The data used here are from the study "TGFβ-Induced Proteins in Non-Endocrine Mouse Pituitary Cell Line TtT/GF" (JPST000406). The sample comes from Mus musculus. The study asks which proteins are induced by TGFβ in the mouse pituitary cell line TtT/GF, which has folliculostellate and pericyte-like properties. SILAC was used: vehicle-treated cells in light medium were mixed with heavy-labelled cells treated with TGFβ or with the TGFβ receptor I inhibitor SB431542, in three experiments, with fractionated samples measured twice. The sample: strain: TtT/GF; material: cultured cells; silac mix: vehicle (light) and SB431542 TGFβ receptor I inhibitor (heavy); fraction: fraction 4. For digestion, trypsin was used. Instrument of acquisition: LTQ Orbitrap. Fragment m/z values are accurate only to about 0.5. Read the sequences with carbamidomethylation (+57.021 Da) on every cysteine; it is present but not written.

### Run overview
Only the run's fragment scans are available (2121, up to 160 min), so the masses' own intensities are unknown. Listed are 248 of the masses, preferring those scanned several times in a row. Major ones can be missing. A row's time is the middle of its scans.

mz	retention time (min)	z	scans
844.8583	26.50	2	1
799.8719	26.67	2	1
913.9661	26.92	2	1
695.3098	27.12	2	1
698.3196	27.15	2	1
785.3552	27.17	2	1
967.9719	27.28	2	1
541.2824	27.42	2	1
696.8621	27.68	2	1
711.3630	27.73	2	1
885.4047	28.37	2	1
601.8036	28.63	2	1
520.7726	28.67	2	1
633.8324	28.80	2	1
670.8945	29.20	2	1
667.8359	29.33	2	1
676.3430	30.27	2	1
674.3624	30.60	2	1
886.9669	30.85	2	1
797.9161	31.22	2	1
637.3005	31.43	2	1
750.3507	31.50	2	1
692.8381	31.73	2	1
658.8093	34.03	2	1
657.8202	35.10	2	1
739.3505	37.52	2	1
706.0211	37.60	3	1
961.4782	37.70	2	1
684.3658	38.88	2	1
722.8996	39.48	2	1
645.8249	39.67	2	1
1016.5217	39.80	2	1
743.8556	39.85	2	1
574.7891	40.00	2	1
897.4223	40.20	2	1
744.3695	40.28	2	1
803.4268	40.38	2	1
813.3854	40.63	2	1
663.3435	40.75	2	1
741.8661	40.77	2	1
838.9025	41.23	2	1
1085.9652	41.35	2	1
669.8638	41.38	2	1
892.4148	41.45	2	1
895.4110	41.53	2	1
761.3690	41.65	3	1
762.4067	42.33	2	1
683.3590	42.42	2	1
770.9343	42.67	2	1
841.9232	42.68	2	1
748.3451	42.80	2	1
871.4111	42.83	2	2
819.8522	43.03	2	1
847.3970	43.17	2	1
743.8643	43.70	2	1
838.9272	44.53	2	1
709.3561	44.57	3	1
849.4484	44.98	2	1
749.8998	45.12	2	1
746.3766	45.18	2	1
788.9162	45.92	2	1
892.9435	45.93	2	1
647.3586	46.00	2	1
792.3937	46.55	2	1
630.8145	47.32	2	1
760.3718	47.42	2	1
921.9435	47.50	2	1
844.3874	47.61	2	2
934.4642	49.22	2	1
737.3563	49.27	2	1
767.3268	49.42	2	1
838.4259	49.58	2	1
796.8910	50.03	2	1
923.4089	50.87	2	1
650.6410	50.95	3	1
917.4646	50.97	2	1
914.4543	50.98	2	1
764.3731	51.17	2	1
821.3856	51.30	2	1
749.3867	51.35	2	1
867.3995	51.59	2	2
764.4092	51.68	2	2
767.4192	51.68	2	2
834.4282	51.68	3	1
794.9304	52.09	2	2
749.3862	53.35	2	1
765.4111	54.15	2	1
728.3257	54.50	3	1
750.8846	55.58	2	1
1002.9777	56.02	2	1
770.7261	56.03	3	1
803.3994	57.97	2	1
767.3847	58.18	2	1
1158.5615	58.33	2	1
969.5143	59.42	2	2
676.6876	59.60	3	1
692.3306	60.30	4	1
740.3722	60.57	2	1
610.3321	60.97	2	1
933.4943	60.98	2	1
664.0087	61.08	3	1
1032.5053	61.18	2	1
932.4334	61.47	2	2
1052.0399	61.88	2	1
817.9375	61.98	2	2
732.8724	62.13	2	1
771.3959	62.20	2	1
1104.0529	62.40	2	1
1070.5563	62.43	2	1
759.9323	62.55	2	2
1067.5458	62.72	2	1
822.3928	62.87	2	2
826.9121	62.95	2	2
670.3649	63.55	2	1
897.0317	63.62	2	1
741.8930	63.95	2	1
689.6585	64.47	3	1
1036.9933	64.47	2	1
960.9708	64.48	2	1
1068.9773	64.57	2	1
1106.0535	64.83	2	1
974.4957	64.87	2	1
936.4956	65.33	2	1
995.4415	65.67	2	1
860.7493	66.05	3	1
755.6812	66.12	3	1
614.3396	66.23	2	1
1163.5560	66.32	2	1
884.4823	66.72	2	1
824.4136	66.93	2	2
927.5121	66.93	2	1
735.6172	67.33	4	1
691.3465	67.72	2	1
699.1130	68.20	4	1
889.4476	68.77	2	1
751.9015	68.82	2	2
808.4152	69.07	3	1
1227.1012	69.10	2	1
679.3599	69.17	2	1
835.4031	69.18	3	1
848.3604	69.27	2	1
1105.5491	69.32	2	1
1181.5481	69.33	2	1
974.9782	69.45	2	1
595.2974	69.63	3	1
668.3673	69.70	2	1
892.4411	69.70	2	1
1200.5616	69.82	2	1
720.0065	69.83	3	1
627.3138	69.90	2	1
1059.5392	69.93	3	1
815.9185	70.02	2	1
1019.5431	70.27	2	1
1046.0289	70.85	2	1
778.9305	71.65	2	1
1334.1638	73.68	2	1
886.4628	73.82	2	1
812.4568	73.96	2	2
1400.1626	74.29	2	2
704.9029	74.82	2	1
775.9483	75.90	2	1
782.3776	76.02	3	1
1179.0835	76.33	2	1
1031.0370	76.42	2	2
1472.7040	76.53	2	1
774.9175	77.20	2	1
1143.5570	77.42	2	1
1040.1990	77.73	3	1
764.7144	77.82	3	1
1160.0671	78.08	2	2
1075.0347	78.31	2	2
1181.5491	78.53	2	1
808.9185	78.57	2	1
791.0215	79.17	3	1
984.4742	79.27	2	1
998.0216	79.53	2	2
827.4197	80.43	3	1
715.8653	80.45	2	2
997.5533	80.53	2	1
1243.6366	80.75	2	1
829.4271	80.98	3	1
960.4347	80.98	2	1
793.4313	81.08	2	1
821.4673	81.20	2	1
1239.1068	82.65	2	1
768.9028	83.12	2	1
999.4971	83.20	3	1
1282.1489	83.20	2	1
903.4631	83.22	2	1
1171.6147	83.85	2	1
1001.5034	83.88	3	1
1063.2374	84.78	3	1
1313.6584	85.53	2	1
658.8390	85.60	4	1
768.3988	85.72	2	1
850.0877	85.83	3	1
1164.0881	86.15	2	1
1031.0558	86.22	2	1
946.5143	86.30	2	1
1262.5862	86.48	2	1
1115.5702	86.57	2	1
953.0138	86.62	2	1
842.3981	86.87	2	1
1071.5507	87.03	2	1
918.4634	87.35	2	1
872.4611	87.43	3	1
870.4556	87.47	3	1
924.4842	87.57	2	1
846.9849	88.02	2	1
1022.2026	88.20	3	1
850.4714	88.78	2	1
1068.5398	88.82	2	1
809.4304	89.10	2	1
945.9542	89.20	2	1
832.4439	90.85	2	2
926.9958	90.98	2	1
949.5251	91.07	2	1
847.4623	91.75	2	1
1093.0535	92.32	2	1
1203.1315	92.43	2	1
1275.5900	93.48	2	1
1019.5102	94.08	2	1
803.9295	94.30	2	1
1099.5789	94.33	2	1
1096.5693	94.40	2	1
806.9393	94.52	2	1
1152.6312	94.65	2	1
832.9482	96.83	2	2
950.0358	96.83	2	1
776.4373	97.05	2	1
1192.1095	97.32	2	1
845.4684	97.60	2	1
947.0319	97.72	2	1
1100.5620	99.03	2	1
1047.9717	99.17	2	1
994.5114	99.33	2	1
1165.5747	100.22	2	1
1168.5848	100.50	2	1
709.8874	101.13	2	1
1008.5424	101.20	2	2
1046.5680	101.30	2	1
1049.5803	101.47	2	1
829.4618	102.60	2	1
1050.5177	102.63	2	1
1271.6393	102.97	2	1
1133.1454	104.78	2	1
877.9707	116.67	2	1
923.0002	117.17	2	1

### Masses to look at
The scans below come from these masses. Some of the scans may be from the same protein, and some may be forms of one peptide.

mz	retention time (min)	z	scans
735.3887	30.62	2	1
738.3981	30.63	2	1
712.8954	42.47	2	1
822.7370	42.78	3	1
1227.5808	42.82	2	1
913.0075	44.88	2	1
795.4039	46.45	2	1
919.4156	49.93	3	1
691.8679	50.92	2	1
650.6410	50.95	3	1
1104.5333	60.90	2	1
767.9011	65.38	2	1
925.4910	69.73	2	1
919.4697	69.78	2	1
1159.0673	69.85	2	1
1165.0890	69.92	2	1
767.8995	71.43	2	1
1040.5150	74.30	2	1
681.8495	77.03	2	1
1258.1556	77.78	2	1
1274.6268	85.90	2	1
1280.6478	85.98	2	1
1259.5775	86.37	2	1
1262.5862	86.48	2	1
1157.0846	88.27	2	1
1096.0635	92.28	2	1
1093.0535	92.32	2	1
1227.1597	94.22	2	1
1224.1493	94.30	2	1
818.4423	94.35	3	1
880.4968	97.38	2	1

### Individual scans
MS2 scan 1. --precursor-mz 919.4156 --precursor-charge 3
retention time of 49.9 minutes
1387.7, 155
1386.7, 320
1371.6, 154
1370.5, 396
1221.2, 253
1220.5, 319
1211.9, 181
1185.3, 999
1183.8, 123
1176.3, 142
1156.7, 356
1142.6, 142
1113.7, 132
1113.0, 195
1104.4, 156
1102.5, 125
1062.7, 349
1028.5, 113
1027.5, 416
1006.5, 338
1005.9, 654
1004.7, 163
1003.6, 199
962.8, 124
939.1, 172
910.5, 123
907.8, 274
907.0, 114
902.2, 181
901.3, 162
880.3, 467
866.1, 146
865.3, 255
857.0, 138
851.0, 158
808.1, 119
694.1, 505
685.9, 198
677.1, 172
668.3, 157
Likeliest peptide: MGQAGSTISNSHAQPFDFPDDSQNAK[Label:13C(6)]
Posterior probability: 0.99
From: Gap junction alpha-1 protein (Gja1, P23242)
Assignments: 668.3: y6, 880.3: y8, 1027.5: y9, 1142.6: y10, 1386.7: y12, 694.1: y12^2, 962.8: y17^2, 1005.9: y18^2, 1062.7: y19^2, 1113.0: y20^2, 1156.7: y21^2, 1185.3: y22^2, 1220.5: y23^2, 1370.5: b14, 685.9: b14^2, 808.1: b16^2, 865.3: b17^2, 939.1: b18^2, 1102.5: b21^2, 1028.5: y9+i, 1371.6: b14+i, 1387.7: y12+i

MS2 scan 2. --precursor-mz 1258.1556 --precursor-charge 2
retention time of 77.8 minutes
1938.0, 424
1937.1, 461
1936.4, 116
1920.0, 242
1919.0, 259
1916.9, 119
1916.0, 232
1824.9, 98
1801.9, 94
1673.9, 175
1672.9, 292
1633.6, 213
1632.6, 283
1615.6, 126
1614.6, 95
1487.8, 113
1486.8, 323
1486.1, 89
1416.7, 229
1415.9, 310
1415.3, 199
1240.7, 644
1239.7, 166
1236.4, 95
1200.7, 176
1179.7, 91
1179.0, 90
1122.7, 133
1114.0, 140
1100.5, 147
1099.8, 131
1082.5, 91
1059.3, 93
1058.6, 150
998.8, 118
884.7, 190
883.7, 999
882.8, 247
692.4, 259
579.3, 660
Likeliest peptide: SALQSINEWASQTTDGK[Label:13C(6)]LPEVTK[Label:13C(6)]
Posterior probability: 0.99
From: Serpin H1 (Serpinh1, P19324)
Assignments: 579.3: y5, 692.4: y6, 883.7: y8, 1099.8: y10, 1200.7: y11, 1415.9: y13, 1486.8: y14, 1672.9: y15, 1801.9: y16, 1916.0: y17, 1058.6: y19^2, 1179.0: y21^2, 1100.5: b10, 1416.7: b13, 1632.6: b15, 1937.1: b18, 1082.5: b10-H2O, 1614.6: b15-H2O, 1919.0: b18-H2O, 1122.7: y20^2 or b21-H2O^2, 884.7: y8+i, 1487.8: y14+i, 1633.6: b15+i, 1673.9: y15+i, 1916.9: y17+i, 1938.0: b18+i

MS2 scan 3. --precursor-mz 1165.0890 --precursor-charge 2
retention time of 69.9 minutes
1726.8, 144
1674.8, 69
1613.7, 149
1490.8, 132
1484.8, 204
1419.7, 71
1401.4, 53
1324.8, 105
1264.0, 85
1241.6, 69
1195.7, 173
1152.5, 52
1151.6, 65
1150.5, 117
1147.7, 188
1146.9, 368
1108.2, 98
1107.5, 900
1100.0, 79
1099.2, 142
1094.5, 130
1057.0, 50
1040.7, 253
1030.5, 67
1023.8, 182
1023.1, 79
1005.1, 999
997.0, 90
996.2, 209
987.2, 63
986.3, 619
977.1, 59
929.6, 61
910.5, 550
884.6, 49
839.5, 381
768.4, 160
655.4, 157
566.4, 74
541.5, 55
Likeliest peptide: DK[Label:13C(6)]APGQLECETAIAALNSCLR[Label:13C(6)]
Posterior probability: 0.99
From: Talin-1 (Tln1, P26039)
Assignments: 541.5: y4, 655.4: y5, 768.4: y6, 839.5: y7, 910.5: y8, 1023.8: y9, 1094.5: y10, 1195.7: y11, 1324.8: y12, 1484.8: y13, 1613.7: y14, 1726.8: y15, 1005.1: y18^2, 1040.7: y19^2, 1107.5: y20^2, 1419.7: b13, 1490.8: b14, 1674.8: b16, 996.2: y18-H2O^2

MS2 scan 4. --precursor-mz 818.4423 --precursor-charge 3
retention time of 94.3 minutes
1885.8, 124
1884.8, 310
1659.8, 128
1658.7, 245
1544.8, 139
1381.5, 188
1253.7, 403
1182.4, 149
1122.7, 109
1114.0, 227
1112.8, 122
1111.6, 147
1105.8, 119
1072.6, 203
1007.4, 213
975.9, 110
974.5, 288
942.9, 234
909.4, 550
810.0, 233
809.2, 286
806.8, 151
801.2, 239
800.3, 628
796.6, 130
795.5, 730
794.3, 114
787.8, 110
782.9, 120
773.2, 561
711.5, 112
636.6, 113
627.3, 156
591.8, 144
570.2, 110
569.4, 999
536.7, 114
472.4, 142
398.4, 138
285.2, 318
Likeliest peptide: ILGGVISAISEAAAQYNPEPPPPR[Label:13C(6)]
Posterior probability: 0.90
From: Calpain small subunit 1 (Capns1, O88456)
Assignments: 472.4: y4, 569.4: y5, 285.2: y5^2, 795.5: y7, 398.4: y7^2, 909.4: y8, 1072.6: y9, 536.7: y9^2, 636.6: y11^2, 1007.4: y19^2, 1114.0: y22^2, 711.5: b8, 1111.6: b12, 591.8: b13^2, 1253.7: b14, 627.3: b14^2, 1381.5: b15, 1544.8: b16, 773.2: b16^2, 1658.7: b17, 1884.8: b19, 942.9: b19^2, 806.8: y15-NH3^2 or y15-H2O^2, 1182.4: b13 or y10-H2O, 570.2: y5+i, 796.6: y7+i, 1112.8: b12+i, 1659.8: b17+i, 1885.8: b19+i

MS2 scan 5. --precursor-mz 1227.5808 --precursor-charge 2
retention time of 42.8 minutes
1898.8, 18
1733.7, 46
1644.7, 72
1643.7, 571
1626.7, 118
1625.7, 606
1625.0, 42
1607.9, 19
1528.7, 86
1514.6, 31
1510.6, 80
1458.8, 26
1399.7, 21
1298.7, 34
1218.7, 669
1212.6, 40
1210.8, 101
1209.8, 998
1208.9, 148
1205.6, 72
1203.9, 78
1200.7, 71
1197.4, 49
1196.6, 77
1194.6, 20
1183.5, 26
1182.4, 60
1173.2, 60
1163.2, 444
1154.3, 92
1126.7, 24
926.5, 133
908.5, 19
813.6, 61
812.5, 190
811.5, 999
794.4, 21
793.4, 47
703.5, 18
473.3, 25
Likeliest peptide: ERPAPAVSSTCATAEDSSVLYSR
Posterior probability: 0.90
From: Bifunctional glutamate/proline--tRNA ligase (Eprs1, Q8CGC7)
Assignments: 811.5: y7, 926.5: y8, 1126.7: y10, 1298.7: y12, 1458.8: y13, 1733.7: y16, 1163.2: y22^2, 1399.7: b14, 1528.7: b15, 1643.7: b16, 793.4: y7-H2O, 908.5: y8-H2O, 1154.3: y22-H2O^2, 703.5: b7-H2O, 1510.6: b15-H2O, 1625.7: b16-H2O, 1898.8: b19-H2O, 1218.7: parent-H2O^2, 812.5: y7+i, 1644.7: b16+i

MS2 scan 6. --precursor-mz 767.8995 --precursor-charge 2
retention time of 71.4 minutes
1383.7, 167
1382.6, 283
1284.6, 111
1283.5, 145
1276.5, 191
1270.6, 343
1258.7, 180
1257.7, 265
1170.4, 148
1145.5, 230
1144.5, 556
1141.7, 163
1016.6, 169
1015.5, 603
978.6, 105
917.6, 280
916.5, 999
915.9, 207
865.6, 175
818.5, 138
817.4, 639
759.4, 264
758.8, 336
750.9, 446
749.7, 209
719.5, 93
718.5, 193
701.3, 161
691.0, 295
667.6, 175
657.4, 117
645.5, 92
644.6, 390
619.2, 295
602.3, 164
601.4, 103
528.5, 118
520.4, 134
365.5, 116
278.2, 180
Likeliest peptide: YNIEVVCEYIVK[Label:13C(6)]
Posterior probability: 0.99
From: Eukaryotic translation initiation factor 2 subunit 3, X-linked (Eif2s3x, Q9Z0N1) (or a close relative)
Assignments: 365.5: y3, 528.5: y4, 657.4: y5, 817.4: y6, 916.5: y7, 1015.5: y8, 1144.5: y9, 1257.7: y10, 278.2: b2, 520.4: b4, 619.2: b5, 718.5: b6, 1170.4: b9, 1283.5: b10, 1382.6: b11, 601.4: b5-H2O, 602.3: b5-NH3, 701.3: b6-NH3, 758.8: parent-H2O^2, 719.5: b6+i, 818.5: y6+i, 917.6: y7+i, 1016.6: y8+i, 1145.5: y9+i, 1258.7: y10+i, 1284.6: b10+i, 1383.7: b11+i

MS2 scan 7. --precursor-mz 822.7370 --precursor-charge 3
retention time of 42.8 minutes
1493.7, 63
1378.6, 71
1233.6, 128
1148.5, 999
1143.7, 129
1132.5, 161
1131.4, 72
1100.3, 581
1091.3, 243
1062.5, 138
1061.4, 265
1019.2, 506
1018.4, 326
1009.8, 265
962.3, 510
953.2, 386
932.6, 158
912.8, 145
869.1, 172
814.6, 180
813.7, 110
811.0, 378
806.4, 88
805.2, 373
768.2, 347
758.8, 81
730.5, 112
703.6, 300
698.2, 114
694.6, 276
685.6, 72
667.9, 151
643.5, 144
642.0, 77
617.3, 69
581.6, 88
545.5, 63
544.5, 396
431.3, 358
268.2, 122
Likeliest peptide: ER[Label:13C(6)]PAPAVSSTCATAEDSSVLYSR[Label:13C(6)]
Posterior probability: 0.99
From: Bifunctional glutamate/proline--tRNA ligase (Eprs1, Q8CGC7)
Assignments: 268.2: y2, 431.3: y3, 544.5: y4, 643.5: y5, 730.5: y6, 932.6: y8, 1061.4: y9, 1132.5: y10, 814.6: b8, 667.9: b13^2, 703.6: b14^2, 768.2: b15^2, 869.1: b17^2, 912.8: b18^2, 962.3: b19^2, 1018.4: b20^2, 1100.3: b21^2, 1143.7: b22^2, 694.6: b14-H2O^2, 758.8: b15-H2O^2, 953.2: b19-H2O^2, 1009.8: b20-H2O^2, 1091.3: b21-H2O^2, 1233.6: y11 or b12, 545.5: y4+i, 1062.5: y9+i

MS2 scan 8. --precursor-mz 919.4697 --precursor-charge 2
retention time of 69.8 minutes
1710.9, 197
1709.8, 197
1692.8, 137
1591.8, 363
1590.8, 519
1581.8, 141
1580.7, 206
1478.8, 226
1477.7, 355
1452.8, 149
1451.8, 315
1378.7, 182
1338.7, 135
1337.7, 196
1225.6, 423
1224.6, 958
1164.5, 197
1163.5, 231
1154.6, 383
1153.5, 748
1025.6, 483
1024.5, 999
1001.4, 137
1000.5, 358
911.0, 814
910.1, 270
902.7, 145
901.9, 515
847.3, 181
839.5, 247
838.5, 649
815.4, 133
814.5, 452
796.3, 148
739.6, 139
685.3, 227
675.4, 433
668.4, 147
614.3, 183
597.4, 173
Likeliest peptide: KEENLAEWYSQVITK
Posterior probability: 0.99
From: Bifunctional glutamate/proline--tRNA ligase (Eprs1, Q8CGC7)
Assignments: 675.4: y6, 838.5: y7, 1024.5: y8, 1153.5: y9, 1224.6: y10, 1337.7: y11, 1451.8: y12, 1580.7: y13, 1709.8: y14, 614.3: b5, 685.3: b6, 814.5: b7, 1000.5: b8, 1163.5: b9, 1378.7: b11, 1477.7: b12, 739.6: b12^2, 1590.8: b13, 1692.8: y14-NH3, 597.4: b5-NH3, 668.4: b6-NH3, 796.3: b7-H2O, 815.4: b7+i, 839.5: y7+i, 1001.4: b8+i, 1025.6: y8+i, 1154.6: y9+i, 1164.5: b9+i, 1225.6: y10+i, 1338.7: y11+i, 1452.8: y12+i, 1478.8: b12+i, 1581.8: y13+i, 1591.8: b13+i, 1710.9: y14+i

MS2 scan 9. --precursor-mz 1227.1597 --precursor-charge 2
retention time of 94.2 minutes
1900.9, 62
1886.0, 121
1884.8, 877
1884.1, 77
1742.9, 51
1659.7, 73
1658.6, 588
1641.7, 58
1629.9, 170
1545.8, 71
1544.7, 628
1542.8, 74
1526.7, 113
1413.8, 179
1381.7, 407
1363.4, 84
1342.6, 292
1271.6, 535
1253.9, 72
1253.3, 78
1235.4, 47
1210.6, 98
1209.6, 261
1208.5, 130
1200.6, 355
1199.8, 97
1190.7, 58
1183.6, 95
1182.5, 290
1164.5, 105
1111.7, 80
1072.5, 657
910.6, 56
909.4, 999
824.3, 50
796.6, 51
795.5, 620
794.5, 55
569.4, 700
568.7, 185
The same neutral mass as scan 4, at another charge and at about the same time. Recurring here: that scan's b15, b16, b17, b19, y5, y7, y8 and y9.
Likeliest peptide: ILGGVISAISEAAAQYNPEPPPPR[Label:13C(6)]
Posterior probability: 0.99
From: Calpain small subunit 1 (Capns1, O88456)
Assignments: 569.4: y5, 795.5: y7, 909.4: y8, 1072.5: y9, 1200.6: y10, 1271.6: y11, 1342.6: y12, 1413.8: y13, 1542.8: y14, 1629.9: y15, 1742.9: y16, 1900.9: y18, 824.3: b9, 1111.7: b12, 1381.7: b15, 1544.7: b16, 1658.6: b17, 1884.8: b19, 1164.5: b13-H2O, 1235.4: b14-H2O, 1526.7: b16-H2O, 1641.7: b17-NH3, 1182.5: b13 or y10-H2O, 910.6: y8+i, 1545.8: b16+i, 1659.7: b17+i, 1886.0: b19+i

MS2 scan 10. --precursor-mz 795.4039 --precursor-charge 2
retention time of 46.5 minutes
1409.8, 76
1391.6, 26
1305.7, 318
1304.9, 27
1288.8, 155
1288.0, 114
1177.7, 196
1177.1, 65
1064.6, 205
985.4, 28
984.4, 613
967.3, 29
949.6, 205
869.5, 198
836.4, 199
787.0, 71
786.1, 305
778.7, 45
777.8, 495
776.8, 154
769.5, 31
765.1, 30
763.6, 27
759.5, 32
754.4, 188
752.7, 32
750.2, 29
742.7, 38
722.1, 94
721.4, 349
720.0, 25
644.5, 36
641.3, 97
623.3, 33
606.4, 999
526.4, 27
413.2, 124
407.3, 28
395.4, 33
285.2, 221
Likeliest peptide: FHQLDIDDPQSIR[Label:13C(6)]
Posterior probability: 0.99
From: Carbonyl reductase [NADPH] 3 (Cbr3, Q8K354)
Assignments: 606.4: y5, 721.4: y6, 836.4: y7, 949.6: y8, 1064.6: y9, 1177.7: y10, 1305.7: y11, 722.1: y12^2, 285.2: b2, 413.2: b3, 526.4: b4, 641.3: b5, 754.4: b6, 869.5: b7, 984.4: b8, 1409.8: b12, 1288.8: y11-NH3, 644.5: y11-H2O^2, 623.3: b5-H2O, 1391.6: b12-H2O, 786.1: parent-H2O^2, 985.4: b8+i

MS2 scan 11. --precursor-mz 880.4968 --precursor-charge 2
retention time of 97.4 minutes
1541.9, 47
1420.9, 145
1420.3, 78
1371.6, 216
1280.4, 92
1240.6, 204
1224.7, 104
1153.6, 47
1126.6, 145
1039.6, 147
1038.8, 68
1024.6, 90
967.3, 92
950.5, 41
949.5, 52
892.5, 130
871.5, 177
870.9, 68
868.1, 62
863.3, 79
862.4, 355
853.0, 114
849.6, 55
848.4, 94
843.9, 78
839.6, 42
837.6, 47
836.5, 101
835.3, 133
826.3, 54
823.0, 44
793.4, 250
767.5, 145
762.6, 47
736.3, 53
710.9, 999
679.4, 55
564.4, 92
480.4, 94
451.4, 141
Likeliest peptide: LLIPVAEGMNEIWLR[Label:13C(6)]
Posterior probability: 0.99
From: Fermitin family homolog 2 (Fermt2, Q8CIB5)
Assignments: 480.4: y3, 967.3: y7, 1024.6: y8, 1153.6: y9, 1224.7: y10, 1420.9: y12, 710.9: y12^2, 767.5: y13^2, 736.3: b7, 793.4: b8, 1038.8: b10, 949.5: y7-H2O, 871.5: parent-H2O^2

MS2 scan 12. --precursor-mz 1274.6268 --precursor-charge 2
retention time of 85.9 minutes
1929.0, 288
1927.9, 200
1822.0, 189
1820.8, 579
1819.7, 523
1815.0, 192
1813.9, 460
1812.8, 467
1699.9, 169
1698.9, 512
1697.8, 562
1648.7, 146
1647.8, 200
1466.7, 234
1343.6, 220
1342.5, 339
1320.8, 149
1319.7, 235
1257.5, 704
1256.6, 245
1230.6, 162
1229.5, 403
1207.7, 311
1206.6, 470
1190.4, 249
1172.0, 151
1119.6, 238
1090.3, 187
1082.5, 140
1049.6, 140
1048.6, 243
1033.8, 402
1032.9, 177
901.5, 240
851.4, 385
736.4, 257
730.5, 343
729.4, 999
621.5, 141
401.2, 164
Likeliest peptide: VASILHDDCAFLSAFGDLSKPER
Posterior probability: 0.99
From: Endoplasmic reticulum resident protein 44 (Erp44, Q9D1Q6)
Assignments: 401.2: y3, 729.4: y6, 901.5: y8, 1048.6: y9, 1119.6: y10, 1206.6: y11, 1319.7: y12, 1466.7: y13, 1697.8: y15, 1812.8: y16, 1927.9: y17, 1032.9: y18^2, 621.5: b6, 736.4: b7, 851.4: b8, 1082.5: b10, 1229.5: b11, 1342.5: b12, 1647.8: b15, 1819.7: b17, 730.5: y6+i, 1049.6: y9+i, 1207.7: y11+i, 1230.6: b11+i, 1320.8: y12+i, 1343.6: b12+i, 1648.7: b15+i, 1698.9: y15+i, 1813.9: y16+i, 1820.8: b17+i, 1929.0: y17+i

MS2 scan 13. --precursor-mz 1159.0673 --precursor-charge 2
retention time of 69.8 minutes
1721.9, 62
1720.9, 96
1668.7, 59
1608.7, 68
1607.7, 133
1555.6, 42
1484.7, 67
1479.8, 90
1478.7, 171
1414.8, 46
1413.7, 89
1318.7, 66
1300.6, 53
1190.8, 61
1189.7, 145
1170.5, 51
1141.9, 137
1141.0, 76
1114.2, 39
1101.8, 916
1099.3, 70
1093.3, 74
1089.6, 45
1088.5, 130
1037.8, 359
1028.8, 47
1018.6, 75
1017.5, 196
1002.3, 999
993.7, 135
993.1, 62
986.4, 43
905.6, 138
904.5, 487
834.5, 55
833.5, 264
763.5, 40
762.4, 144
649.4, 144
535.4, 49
Likeliest peptide: DKAPGQLECETAIAALNSCLR
Posterior probability: 0.99
From: Talin-1 (Tln1, P26039)
Assignments: 535.4: y4, 649.4: y5, 762.4: y6, 833.5: y7, 904.5: y8, 1017.5: y9, 1088.5: y10, 1189.7: y11, 1318.7: y12, 1478.7: y13, 1607.7: y14, 1720.9: y15, 1002.3: y18^2, 1037.8: y19^2, 1101.8: y20^2, 1300.6: b12, 1413.7: b13, 1484.7: b14, 1555.6: b15, 993.1: y18-H2O^2, 763.5: y6+i, 834.5: y7+i, 905.6: y8+i, 1018.6: y9+i, 1089.6: y10+i, 1190.8: y11+i, 1414.8: b13+i, 1479.8: y13+i, 1608.7: y14+i, 1721.9: y15+i

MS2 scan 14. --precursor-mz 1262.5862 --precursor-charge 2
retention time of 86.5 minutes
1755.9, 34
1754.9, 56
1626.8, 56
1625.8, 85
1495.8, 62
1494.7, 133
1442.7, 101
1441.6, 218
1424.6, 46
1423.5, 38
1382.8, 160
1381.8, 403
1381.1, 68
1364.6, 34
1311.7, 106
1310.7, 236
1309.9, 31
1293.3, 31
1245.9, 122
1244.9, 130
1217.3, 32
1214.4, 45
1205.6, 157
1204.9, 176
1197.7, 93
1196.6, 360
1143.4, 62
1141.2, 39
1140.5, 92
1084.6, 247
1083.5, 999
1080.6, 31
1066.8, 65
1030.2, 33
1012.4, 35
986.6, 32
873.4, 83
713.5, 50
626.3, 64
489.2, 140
Likeliest peptide: DEFSYQEMIANLPLCSHPNPR[Label:13C(6)]
Posterior probability: 0.99
From: Spermidine synthase (Srm, Q64674)
Assignments: 489.2: y4, 626.3: y5, 713.5: y6, 873.4: y7, 986.6: y8, 1083.5: y9, 1196.6: y10, 1310.7: y11, 1381.8: y12, 1494.7: y13, 1625.8: y14, 1754.9: y15, 1140.5: y19^2, 1204.9: y20^2, 1030.2: b8, 1143.4: b9, 1214.4: b10, 1441.6: b12, 1364.6: y12-NH3, 1012.4: b8-H2O, 1423.5: b12-H2O, 1424.6: b12-NH3, 1084.6: y9+i, 1197.7: y10+i, 1311.7: y11+i, 1382.8: y12+i, 1442.7: b12+i, 1495.8: y13+i, 1626.8: y14+i, 1755.9: y15+i

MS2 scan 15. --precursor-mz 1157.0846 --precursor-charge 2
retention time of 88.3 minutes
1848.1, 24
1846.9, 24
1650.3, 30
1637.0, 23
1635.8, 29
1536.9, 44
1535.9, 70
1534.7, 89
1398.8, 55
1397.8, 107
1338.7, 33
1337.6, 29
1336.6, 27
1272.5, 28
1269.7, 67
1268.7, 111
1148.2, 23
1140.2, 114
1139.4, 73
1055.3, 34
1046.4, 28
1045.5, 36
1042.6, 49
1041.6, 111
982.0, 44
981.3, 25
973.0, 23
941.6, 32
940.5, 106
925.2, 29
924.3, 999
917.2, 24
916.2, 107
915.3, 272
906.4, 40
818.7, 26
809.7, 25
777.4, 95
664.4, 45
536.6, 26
Likeliest peptide: GFFDPNTHENLTYLQLLER[Label:13C(6)]
Posterior probability: 0.99
From: Plectin (Plec, Q9QXS1) (or a close relative)
Assignments: 664.4: y5, 777.4: y6, 940.5: y7, 1041.6: y8, 1268.7: y10, 1397.8: y11, 1534.7: y12, 1635.8: y13, 1846.9: y15, 924.3: y15^2, 1055.3: y17^2, 1045.5: b9, 1272.5: b11, 1148.2: parent-H2O^2, 941.6: y7+i, 1042.6: y8+i, 1046.4: b9+i, 1269.7: y10+i, 1398.8: y11+i, 1848.1: y15+i

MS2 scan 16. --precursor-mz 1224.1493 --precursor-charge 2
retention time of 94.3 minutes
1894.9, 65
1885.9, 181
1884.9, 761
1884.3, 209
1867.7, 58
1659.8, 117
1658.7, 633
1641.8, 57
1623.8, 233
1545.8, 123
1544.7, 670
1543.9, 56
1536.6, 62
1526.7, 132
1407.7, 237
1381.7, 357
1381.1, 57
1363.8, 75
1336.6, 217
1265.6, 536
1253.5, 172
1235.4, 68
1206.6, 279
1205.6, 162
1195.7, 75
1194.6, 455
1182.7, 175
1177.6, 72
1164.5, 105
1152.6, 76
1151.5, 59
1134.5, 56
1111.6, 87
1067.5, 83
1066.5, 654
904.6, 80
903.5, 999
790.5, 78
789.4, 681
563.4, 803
Compared with scan 9, this peptide measures about 6.02 Da lighter. Shared peaks include scan 9's b12, b15, b16, b17 and b19. Shifted by that mass: that scan's y5 to 563.4, y7 to 789.4, y8 to 903.5, y9 to 1066.5, y10 to 1194.6.
Likeliest peptide: ILGGVISAISEAAAQYNPEPPPPR
Posterior probability: 0.99
From: Calpain small subunit 1 (Capns1, O88456)
Assignments: 563.4: y5, 789.4: y7, 903.5: y8, 1066.5: y9, 1194.6: y10, 1265.6: y11, 1336.6: y12, 1407.7: y13, 1536.6: y14, 1623.8: y15, 1894.9: y18, 1111.6: b12, 1182.7: b13, 1253.5: b14, 1381.7: b15, 1544.7: b16, 1658.7: b17, 1884.9: b19, 1177.6: y10-NH3, 1164.5: b13-H2O, 1363.8: b15-H2O, 1526.7: b16-H2O, 1641.8: b17-NH3, 790.5: y7+i, 1067.5: y9+i, 1195.7: y10+i, 1545.8: b16+i, 1659.8: b17+i, 1885.9: b19+i

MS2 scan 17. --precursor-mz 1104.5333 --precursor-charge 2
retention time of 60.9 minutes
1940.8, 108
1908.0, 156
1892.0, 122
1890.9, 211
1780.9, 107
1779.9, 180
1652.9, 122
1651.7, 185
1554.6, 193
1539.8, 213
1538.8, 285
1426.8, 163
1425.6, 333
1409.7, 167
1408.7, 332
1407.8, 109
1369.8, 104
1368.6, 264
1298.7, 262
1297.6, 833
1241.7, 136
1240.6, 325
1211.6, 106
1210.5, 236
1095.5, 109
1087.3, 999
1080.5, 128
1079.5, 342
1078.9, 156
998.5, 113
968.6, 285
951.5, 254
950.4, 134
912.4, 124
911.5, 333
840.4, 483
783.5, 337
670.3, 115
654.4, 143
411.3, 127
Likeliest peptide: HYQQLLQSLEQGEQEESR[Label:13C(6)]
Posterior probability: 0.99
From: Plectin (Plec, Q9QXS1)
Assignments: 654.4: y5, 840.4: y7, 968.6: y8, 1210.5: y10, 1297.6: y11, 1425.6: y12, 1538.8: y13, 1651.7: y14, 1779.9: y15, 1908.0: y16, 670.3: b5, 911.5: b7, 998.5: b8, 1240.6: b10, 1368.6: b11, 1554.6: b13, 1940.8: b16, 950.4: y8-H2O, 951.5: y8-NH3, 1890.9: y16-NH3, 411.3: b3-H2O, 783.5: b6 or y6, 1407.8: b12-H2O or y12-H2O, 1408.7: b12-NH3 or y12-NH3, 1095.5: parent-H2O^2, 912.4: b7+i, 1211.6: y10+i, 1241.7: b10+i, 1298.7: y11+i, 1369.8: b11+i, 1426.8: y12+i, 1539.8: y13+i, 1652.9: y14+i, 1780.9: y15+i, 1892.0: y16-NH3+i

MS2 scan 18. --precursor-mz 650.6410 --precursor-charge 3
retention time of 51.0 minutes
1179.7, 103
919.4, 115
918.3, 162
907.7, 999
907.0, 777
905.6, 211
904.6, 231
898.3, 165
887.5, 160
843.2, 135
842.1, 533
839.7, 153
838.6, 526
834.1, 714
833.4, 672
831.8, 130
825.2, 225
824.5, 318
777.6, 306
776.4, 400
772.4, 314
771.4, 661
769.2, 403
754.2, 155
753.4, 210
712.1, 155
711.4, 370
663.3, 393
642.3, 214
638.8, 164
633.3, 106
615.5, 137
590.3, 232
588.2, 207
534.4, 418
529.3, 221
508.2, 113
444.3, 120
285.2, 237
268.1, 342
Likeliest peptide: HFEDLEFQQLEHESR[Label:13C(6)]
Posterior probability: 0.99
From: Pleckstrin homology-like domain family B member 2 (Phldb2, Q8K1N2)
Assignments: 268.1: y2, 534.4: y4, 663.3: y5, 776.4: y6, 904.6: y7, 1179.7: y9, 590.3: y9^2, 711.4: y11^2, 769.2: y12^2, 833.4: y13^2, 907.0: y14^2, 285.2: b2, 529.3: b4, 642.3: b5, 771.4: b6, 918.3: b7, 588.2: b9^2, 842.1: b13^2, 753.4: b6-H2O, 772.4: b6+i, 919.4: b7+i

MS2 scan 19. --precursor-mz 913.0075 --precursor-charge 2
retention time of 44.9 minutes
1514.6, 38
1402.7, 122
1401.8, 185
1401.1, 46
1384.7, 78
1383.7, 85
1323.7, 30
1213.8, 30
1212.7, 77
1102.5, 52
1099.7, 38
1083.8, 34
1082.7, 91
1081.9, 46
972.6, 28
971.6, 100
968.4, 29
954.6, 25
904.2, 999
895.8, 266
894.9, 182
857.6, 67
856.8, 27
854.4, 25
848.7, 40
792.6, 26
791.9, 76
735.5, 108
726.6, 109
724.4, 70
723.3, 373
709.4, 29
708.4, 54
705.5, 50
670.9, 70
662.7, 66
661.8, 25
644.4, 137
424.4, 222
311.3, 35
Likeliest peptide: ELIEQLQNK[Label:13C(6)]PSDLGTK[Label:13C(6)]
Posterior probability: 0.99
From: Stress-induced-phosphoprotein 1 (Stip1, Q60864)
Assignments: 311.3: y3, 424.4: y4, 723.3: y7, 857.6: y8, 971.6: y9, 1099.7: y10, 1212.7: y11, 670.9: y12^2, 735.5: y13^2, 791.9: y14^2, 848.7: y15^2, 854.4: b7, 968.4: b8, 1401.8: b12, 705.5: y7-H2O, 954.6: y9-NH3, 1082.7: y10-NH3, 1323.7: y12-NH3, 708.4: b6-H2O, 1383.7: b12-H2O, 726.6: b6 or y13-H2O^2, 904.2: parent-H2O^2, 724.4: y7+i, 972.6: y9+i, 1083.8: y10-NH3+i, 1213.8: y11+i, 1402.7: b12+i

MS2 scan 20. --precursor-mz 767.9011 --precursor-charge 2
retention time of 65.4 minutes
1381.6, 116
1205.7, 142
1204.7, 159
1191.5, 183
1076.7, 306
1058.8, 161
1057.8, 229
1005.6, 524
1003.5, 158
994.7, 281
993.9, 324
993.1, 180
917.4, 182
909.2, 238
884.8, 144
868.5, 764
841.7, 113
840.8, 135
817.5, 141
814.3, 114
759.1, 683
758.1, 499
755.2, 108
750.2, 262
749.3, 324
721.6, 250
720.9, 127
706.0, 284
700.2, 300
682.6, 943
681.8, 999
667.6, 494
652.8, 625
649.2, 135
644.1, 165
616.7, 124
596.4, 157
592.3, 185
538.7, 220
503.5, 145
Likeliest peptide: TELDAHFENLLAR[Label:13C(6)]
Posterior probability: 0.99
From: Endophilin-B2 (Sh3glb2, Q8R3V5)
Assignments: 592.3: y5, 721.6: y6, 868.5: y7, 1005.6: y8, 503.5: y8^2, 1076.7: y9, 1191.5: y10, 596.4: y10^2, 652.8: y11^2, 667.6: b6, 814.3: b7, 644.1: y11-H2O^2, 649.2: b6-H2O, 759.1: parent-H2O^2

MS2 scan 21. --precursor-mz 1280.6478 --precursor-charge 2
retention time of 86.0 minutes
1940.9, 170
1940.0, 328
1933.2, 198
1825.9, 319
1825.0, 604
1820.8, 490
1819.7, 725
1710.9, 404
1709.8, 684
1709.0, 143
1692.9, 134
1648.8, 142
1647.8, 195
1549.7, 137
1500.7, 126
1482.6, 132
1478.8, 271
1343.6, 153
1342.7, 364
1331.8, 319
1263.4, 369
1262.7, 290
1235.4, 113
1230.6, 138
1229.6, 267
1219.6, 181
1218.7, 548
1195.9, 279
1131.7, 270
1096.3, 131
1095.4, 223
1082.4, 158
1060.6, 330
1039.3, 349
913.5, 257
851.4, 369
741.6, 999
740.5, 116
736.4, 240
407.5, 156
Relative to scan 12, the neutral mass is about 12.04 Da heavier. Recurring here: that scan's b7, b8, b10, b11, b12, b15 and b17. Moved by the same mass: that scan's y6 to 741.6, y8 to 913.5, y9 to 1060.6, y10 to 1131.7, y11 to 1218.7.
Likeliest peptide: VASILHDDCAFLSAFGDLSK[Label:13C(6)]PER[Label:13C(6)]
Posterior probability: 0.99
From: Endoplasmic reticulum resident protein 44 (Erp44, Q9D1Q6)
Assignments: 407.5: y3, 741.6: y6, 913.5: y8, 1060.6: y9, 1131.7: y10, 1218.7: y11, 1331.8: y12, 1478.8: y13, 1549.7: y14, 1709.8: y15, 1825.0: y16, 1940.0: y17, 1039.3: y18^2, 1095.4: y19^2, 1195.9: y21^2, 736.4: b7, 851.4: b8, 1082.4: b10, 1229.6: b11, 1342.7: b12, 1500.7: b14, 1647.8: b15, 1819.7: b17, 1692.9: y15-NH3, 1482.6: b14-H2O, 1219.6: y11+i, 1230.6: b11+i, 1343.6: b12+i, 1648.8: b15+i, 1710.9: y15+i, 1820.8: b17+i, 1825.9: y16+i, 1940.9: y17+i

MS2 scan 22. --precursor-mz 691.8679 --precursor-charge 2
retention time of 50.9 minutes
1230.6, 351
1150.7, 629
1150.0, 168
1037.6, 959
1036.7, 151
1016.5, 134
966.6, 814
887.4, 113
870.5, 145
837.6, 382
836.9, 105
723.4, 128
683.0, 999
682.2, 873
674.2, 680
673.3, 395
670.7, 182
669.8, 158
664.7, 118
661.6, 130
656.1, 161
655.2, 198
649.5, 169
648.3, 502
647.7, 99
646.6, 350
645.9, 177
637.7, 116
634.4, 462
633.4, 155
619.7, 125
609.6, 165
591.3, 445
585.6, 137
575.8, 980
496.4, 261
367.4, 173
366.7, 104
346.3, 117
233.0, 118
Likeliest peptide: TMLAENNLETLK[Label:13C(6)]
Posterior probability: 0.99
From: Caspase-8 (Casp8, O89110)
Assignments: 367.4: y3, 496.4: y4, 609.6: y5, 723.4: y6, 837.6: y7, 966.6: y8, 1037.6: y9, 1150.7: y10, 575.8: y10^2, 233.0: b2, 346.3: b3, 887.4: b8, 1016.5: b9, 1230.6: b11, 870.5: b8-NH3, 683.0: parent-H2O^2

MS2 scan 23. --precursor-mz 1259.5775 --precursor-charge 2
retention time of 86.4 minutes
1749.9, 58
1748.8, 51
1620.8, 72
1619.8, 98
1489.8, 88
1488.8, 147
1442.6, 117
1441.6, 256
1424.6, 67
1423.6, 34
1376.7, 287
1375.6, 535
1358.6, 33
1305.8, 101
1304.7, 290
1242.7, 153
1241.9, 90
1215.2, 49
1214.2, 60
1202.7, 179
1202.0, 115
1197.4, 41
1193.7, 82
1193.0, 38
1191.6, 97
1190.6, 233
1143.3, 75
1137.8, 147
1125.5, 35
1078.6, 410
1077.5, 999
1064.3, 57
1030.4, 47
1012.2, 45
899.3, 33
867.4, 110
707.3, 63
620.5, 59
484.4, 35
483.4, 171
Against scan 14, this peptide measures about 6.02 Da lighter. The peaks in common include scan 14's b8, b9 and b12. Shifted by that mass: scan 14's y4 to 483.4, y5 to 620.5, y6 to 707.3, y7 to 867.4, y9 to 1077.5.
Likeliest peptide: DEFSYQEMIANLPLCSHPNPR
Posterior probability: 0.99
From: Spermidine synthase (Srm, Q64674)
Assignments: 483.4: y4, 620.5: y5, 707.3: y6, 867.4: y7, 1077.5: y9, 1190.6: y10, 1304.7: y11, 1375.6: y12, 1488.8: y13, 1619.8: y14, 1748.8: y15, 1137.8: y19^2, 1202.0: y20^2, 899.3: b7, 1030.4: b8, 1143.3: b9, 1441.6: b12, 1358.6: y12-NH3, 1193.0: y20-H2O^2, 1012.2: b8-H2O, 1125.5: b9-H2O, 1197.4: b10-NH3, 1423.6: b12-H2O, 1424.6: b12-NH3, 484.4: y4+i, 1078.6: y9+i, 1191.6: y10+i, 1305.8: y11+i, 1376.7: y12+i, 1442.6: b12+i, 1489.8: y13+i, 1620.8: y14+i, 1749.9: y15+i

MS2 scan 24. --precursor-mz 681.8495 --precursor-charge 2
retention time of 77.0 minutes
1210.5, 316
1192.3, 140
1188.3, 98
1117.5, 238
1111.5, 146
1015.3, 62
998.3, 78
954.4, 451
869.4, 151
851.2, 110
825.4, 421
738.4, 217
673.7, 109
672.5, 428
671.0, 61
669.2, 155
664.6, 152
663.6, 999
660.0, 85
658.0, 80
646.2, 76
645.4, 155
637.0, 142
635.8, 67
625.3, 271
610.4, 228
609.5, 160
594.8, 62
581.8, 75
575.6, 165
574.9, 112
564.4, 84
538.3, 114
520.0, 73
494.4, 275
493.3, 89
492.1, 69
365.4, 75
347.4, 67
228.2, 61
Likeliest peptide: SSAYESLMEIVK[Label:13C(6)]
Posterior probability: 0.99
From: Importin subunit beta-1 (Kpnb1, P70168)
Assignments: 365.4: y3, 494.4: y4, 625.3: y5, 825.4: y7, 954.4: y8, 1117.5: y9, 594.8: y10^2, 538.3: b5, 869.4: b8, 998.3: b9, 1111.5: b10, 1210.5: b11, 347.4: y3-H2O, 228.2: b3-H2O, 520.0: b5-H2O, 851.2: b8-H2O, 1192.3: b11-H2O, 738.4: y6 or b7, 672.5: parent-H2O^2

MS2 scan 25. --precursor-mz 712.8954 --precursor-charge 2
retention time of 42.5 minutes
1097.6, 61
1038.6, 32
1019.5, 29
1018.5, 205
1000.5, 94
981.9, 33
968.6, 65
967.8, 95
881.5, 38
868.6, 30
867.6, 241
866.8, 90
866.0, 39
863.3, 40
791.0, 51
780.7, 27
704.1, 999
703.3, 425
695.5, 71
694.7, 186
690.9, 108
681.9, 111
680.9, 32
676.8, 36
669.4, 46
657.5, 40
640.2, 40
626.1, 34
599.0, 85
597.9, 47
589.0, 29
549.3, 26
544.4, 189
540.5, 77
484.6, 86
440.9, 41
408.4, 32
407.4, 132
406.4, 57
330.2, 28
Likeliest peptide: EVVETPLLHPER[Label:13C(6)]
Posterior probability: 0.99
From: 26S proteasome regulatory subunit 7 (Psmc2, P46471)
Assignments: 407.4: y3, 544.4: y4, 657.5: y5, 867.6: y7, 599.0: y10^2, 881.5: b8, 1018.5: b9, 1000.5: b9-H2O, 704.1: parent-H2O^2, 408.4: y3+i, 868.6: y7+i, 1019.5: b9+i

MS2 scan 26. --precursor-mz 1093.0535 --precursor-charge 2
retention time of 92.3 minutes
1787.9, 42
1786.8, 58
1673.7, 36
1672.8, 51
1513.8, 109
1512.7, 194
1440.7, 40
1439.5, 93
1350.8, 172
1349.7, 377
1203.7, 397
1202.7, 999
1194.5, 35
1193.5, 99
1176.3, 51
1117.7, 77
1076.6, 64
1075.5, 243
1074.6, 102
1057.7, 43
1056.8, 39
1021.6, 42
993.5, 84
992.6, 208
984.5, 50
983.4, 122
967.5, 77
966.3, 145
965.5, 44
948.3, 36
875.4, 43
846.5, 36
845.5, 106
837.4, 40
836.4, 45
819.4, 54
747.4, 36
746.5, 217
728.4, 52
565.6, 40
Likeliest peptide: LGVENCYFPIFVSQAALEK
Posterior probability: 0.90
From: Bifunctional glutamate/proline--tRNA ligase (Eprs1, Q8CGC7)
Assignments: 746.5: y7, 845.5: y8, 992.6: y9, 1202.7: y11, 1349.7: y12, 1512.7: y13, 1672.8: y14, 1786.8: y15, 836.4: b7, 983.4: b8, 1193.5: b10, 1439.5: b12, 728.4: y7-H2O, 819.4: b7-NH3, 965.5: b8-H2O, 966.3: b8-NH3, 1176.3: b10-NH3, 747.4: y7+i, 846.5: y8+i, 967.5: b8-NH3+i, 984.5: b8+i, 993.5: y9+i, 1194.5: b10+i, 1203.7: y11+i, 1350.8: y12+i, 1513.8: y13+i, 1673.7: y14+i, 1787.9: y15+i

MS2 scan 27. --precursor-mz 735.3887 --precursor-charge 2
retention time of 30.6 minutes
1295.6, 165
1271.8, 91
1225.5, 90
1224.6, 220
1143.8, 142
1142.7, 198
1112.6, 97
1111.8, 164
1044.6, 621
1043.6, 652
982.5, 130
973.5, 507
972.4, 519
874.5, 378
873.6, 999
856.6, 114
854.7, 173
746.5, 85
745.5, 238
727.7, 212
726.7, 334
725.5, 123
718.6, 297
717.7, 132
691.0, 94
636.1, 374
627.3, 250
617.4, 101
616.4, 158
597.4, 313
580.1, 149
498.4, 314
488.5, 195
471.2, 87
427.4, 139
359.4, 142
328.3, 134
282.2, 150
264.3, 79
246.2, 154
Likeliest peptide: AQQVAVQEQEIAR
Posterior probability: 0.99
From: Flotillin-1 (Flot1, O08917)
Assignments: 246.2: y2, 359.4: y3, 488.5: y4, 616.4: y5, 745.5: y6, 873.6: y7, 972.4: y8, 1043.6: y9, 1142.7: y10, 636.1: y11^2, 328.3: b3, 427.4: b4, 498.4: b5, 597.4: b6, 725.5: b7, 854.7: b8, 982.5: b9, 1111.8: b10, 1224.6: b11, 1295.6: b12, 471.2: y4-NH3, 691.0: y12-H2O^2, 726.7: parent-H2O^2, 746.5: y6+i, 874.5: y7+i, 1112.6: b10+i, 1143.8: y10+i, 1225.5: b11+i

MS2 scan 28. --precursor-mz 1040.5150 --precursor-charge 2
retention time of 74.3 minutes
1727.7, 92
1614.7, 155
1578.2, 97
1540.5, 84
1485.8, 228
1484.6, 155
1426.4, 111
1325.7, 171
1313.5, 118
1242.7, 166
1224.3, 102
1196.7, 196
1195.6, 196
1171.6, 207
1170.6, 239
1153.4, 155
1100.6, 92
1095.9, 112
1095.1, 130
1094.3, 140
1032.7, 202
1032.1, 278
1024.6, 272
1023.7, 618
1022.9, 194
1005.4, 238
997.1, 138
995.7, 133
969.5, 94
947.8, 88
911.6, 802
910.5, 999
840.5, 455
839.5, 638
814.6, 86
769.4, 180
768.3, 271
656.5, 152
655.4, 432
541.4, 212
Compared with scan 3, this peptide measures about 249.15 Da lighter. The peaks in common include scan 3's y4, y5, y6, y7, y8, y9, y11 and y13. Shifted by that mass: that scan's b13 to 1170.6 (b11 here).
Likeliest peptide: APGQLECETAIAALNSCLR[Label:13C(6)]
Posterior probability: 0.99
From: Talin-1 (Tln1, P26039)
Assignments: 541.4: y4, 655.4: y5, 768.3: y6, 839.5: y7, 910.5: y8, 1023.7: y9, 1195.6: y11, 1484.6: y13, 1170.6: b11, 969.5: b9-NH3, 1153.4: b11-NH3, 1005.4: y18^2 or y9-H2O, 656.5: y5+i, 1024.6: y9+i, 1171.6: b11+i

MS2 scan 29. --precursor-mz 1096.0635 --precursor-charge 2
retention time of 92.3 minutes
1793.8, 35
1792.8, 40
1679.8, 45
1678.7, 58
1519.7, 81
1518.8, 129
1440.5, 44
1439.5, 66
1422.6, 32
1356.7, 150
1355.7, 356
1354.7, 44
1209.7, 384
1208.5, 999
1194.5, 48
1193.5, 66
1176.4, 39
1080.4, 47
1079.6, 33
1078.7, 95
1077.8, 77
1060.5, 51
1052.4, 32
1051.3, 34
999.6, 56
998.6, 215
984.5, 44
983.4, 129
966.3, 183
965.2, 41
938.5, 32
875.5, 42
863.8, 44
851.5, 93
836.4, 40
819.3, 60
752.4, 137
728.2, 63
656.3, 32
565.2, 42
Relative to scan 26, this peptide measures about 6.02 Da heavier. Shared peaks include scan 26's b7, b8, b10 and b12. Moved by the same mass: scan 26's y7 to 752.4, y8 to 851.5, y9 to 998.6, y11 to 1208.5, y12 to 1355.7.
Likeliest peptide: LGVENCYFPIFVSQAALEK[Label:13C(6)]
Posterior probability: 0.99
From: Bifunctional glutamate/proline--tRNA ligase (Eprs1, Q8CGC7)
Assignments: 752.4: y7, 851.5: y8, 998.6: y9, 1208.5: y11, 1355.7: y12, 1518.8: y13, 1678.7: y14, 1792.8: y15, 836.4: b7, 983.4: b8, 1080.4: b9, 1193.5: b10, 1439.5: b12, 656.3: b6-NH3, 819.3: b7-NH3, 966.3: b8-NH3, 1422.6: b12-NH3, 984.5: b8+i, 999.6: y9+i, 1194.5: b10+i, 1209.7: y11+i, 1356.7: y12+i, 1440.5: b12+i, 1519.7: y13+i, 1679.8: y14+i, 1793.8: y15+i

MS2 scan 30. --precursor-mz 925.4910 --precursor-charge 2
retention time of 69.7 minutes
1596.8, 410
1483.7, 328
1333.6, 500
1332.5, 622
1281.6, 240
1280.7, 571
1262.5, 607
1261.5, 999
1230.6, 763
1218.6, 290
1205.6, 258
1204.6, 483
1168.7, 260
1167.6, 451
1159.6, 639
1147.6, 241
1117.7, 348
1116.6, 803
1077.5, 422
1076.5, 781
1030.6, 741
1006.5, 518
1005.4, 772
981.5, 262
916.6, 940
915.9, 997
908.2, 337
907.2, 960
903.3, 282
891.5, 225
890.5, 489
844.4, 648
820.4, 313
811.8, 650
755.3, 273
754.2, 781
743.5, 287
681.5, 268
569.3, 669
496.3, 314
Likeliest peptide: K[Label:13C(6)]EENLAEWYSQVITK[Label:13C(6)]
Posterior probability: 0.99
From: Bifunctional glutamate/proline--tRNA ligase (Eprs1, Q8CGC7)
Assignments: 681.5: y6, 844.4: y7, 1030.6: y8, 1159.6: y9, 1230.6: y10, 820.4: b7, 1483.7: b12, 1596.8: b13, 916.6: parent-H2O^2

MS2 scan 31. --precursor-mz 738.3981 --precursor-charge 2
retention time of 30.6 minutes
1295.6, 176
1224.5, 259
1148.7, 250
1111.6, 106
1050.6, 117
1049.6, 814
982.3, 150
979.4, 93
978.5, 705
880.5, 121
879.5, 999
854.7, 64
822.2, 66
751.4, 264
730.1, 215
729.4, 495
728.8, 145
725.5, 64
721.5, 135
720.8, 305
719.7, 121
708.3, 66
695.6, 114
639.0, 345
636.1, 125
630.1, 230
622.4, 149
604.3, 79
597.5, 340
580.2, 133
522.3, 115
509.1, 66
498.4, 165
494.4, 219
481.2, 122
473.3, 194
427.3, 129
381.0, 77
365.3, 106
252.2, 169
Against scan 27, the neutral mass is about 6.02 Da heavier. The peaks in common include that scan's b4, b5, b6, b7, b8, b10, b11 and b12. Moved by the same mass: scan 27's y2 to 252.2, y3 to 365.3, y4 to 494.4, y5 to 622.4, y6 to 751.4.
Likeliest peptide: AQQVAVQEQEIAR[Label:13C(6)]
Posterior probability: 0.99
From: Flotillin-1 (Flot1, O08917)
Assignments: 252.2: y2, 365.3: y3, 494.4: y4, 622.4: y5, 751.4: y6, 879.5: y7, 978.5: y8, 1049.6: y9, 1148.7: y10, 639.0: y11^2, 427.3: b4, 498.4: b5, 597.5: b6, 725.5: b7, 854.7: b8, 1111.6: b10, 1224.5: b11, 1295.6: b12, 604.3: y5-H2O, 630.1: y11-H2O^2, 481.2: b5-NH3, 580.2: b6-NH3, 708.3: b7-NH3, 729.4: parent-H2O^2, 880.5: y7+i, 979.4: y8+i, 1050.6: y9+i

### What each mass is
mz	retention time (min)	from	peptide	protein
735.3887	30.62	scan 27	AQQVAVQEQEIAR	Flot1
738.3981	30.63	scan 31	AQQVAVQEQEIAR[Label:13C(6)]	Flot1
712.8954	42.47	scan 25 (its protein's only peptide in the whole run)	EVVETPLLHPER[Label:13C(6)]	Psmc2 (rests on one peptide)
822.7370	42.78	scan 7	ER[Label:13C(6)]PAPAVSSTCATAEDSSVLYSR[Label:13C(6)]	Eprs1
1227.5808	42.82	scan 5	ERPAPAVSSTCATAEDSSVLYSR	Eprs1
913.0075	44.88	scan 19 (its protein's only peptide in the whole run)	ELIEQLQNK[Label:13C(6)]PSDLGTK[Label:13C(6)]	Stip1 (rests on one peptide)
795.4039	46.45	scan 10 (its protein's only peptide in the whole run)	FHQLDIDDPQSIR[Label:13C(6)]	Cbr3 (rests on one peptide)
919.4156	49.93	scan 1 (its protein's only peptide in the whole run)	MGQAGSTISNSHAQPFDFPDDSQNAK[Label:13C(6)]	Gja1 (rests on one peptide)
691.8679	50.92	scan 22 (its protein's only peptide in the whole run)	TMLAENNLETLK[Label:13C(6)]	Casp8 (rests on one peptide)
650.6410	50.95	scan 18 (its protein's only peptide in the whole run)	HFEDLEFQQLEHESR[Label:13C(6)]	Phldb2 (rests on one peptide)
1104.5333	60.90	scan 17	HYQQLLQSLEQGEQEESR[Label:13C(6)]	Plec
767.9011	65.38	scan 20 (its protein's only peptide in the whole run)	TELDAHFENLLAR[Label:13C(6)]	Sh3glb2 (rests on one peptide)
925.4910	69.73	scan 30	K[Label:13C(6)]EENLAEWYSQVITK[Label:13C(6)]	Eprs1
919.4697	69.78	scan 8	KEENLAEWYSQVITK	Eprs1
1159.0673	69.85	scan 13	DKAPGQLECETAIAALNSCLR	Tln1
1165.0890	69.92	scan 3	DK[Label:13C(6)]APGQLECETAIAALNSCLR[Label:13C(6)]	Tln1
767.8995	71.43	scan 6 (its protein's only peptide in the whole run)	YNIEVVCEYIVK[Label:13C(6)]	Eif2s3x (or a close relative) (rests on one peptide)
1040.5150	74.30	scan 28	APGQLECETAIAALNSCLR[Label:13C(6)]	Tln1
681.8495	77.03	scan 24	SSAYESLMEIVK[Label:13C(6)]	Kpnb1
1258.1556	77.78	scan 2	SALQSINEWASQTTDGK[Label:13C(6)]LPEVTK[Label:13C(6)]	Serpinh1
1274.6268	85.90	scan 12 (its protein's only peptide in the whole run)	VASILHDDCAFLSAFGDLSKPER	Erp44 (rests on one peptide)
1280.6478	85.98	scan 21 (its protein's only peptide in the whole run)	VASILHDDCAFLSAFGDLSK[Label:13C(6)]PER[Label:13C(6)]	Erp44 (rests on one peptide)
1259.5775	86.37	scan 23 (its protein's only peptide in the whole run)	DEFSYQEMIANLPLCSHPNPR	Srm (rests on one peptide)
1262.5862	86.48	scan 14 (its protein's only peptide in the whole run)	DEFSYQEMIANLPLCSHPNPR[Label:13C(6)]	Srm (rests on one peptide)
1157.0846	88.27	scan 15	GFFDPNTHENLTYLQLLER[Label:13C(6)]	Plec (or a close relative)
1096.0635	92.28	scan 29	LGVENCYFPIFVSQAALEK[Label:13C(6)]	Eprs1
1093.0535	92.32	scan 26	LGVENCYFPIFVSQAALEK	Eprs1
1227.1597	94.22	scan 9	ILGGVISAISEAAAQYNPEPPPPR[Label:13C(6)]	Capns1
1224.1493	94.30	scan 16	ILGGVISAISEAAAQYNPEPPPPR	Capns1
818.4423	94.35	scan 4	ILGGVISAISEAAAQYNPEPPPPR[Label:13C(6)]	Capns1
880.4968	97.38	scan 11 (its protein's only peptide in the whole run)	LLIPVAEGMNEIWLR[Label:13C(6)]	Fermt2 (rests on one peptide)

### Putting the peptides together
- Scans 3, 13 and 28: 2 peptides of Talin-1 (Tln1, P26039). These scans cover residues 1653-1673 of its 2541 residues.
- Scans 5, 7, 8, 26, 29 and 30: 3 peptides of Bifunctional glutamate/proline--tRNA ligase (Eprs1, Q8CGC7). These scans cover residues 734-756, 1020-1034 and 1071-1089 of its 1512 residues.
- Scans 15 and 17: 2 peptides of Plectin (Plec, Q9QXS1). These scans cover residues 1109-1126 and 2996-3014 of its 4691 residues. 1 of the peptides could also come from a close relative.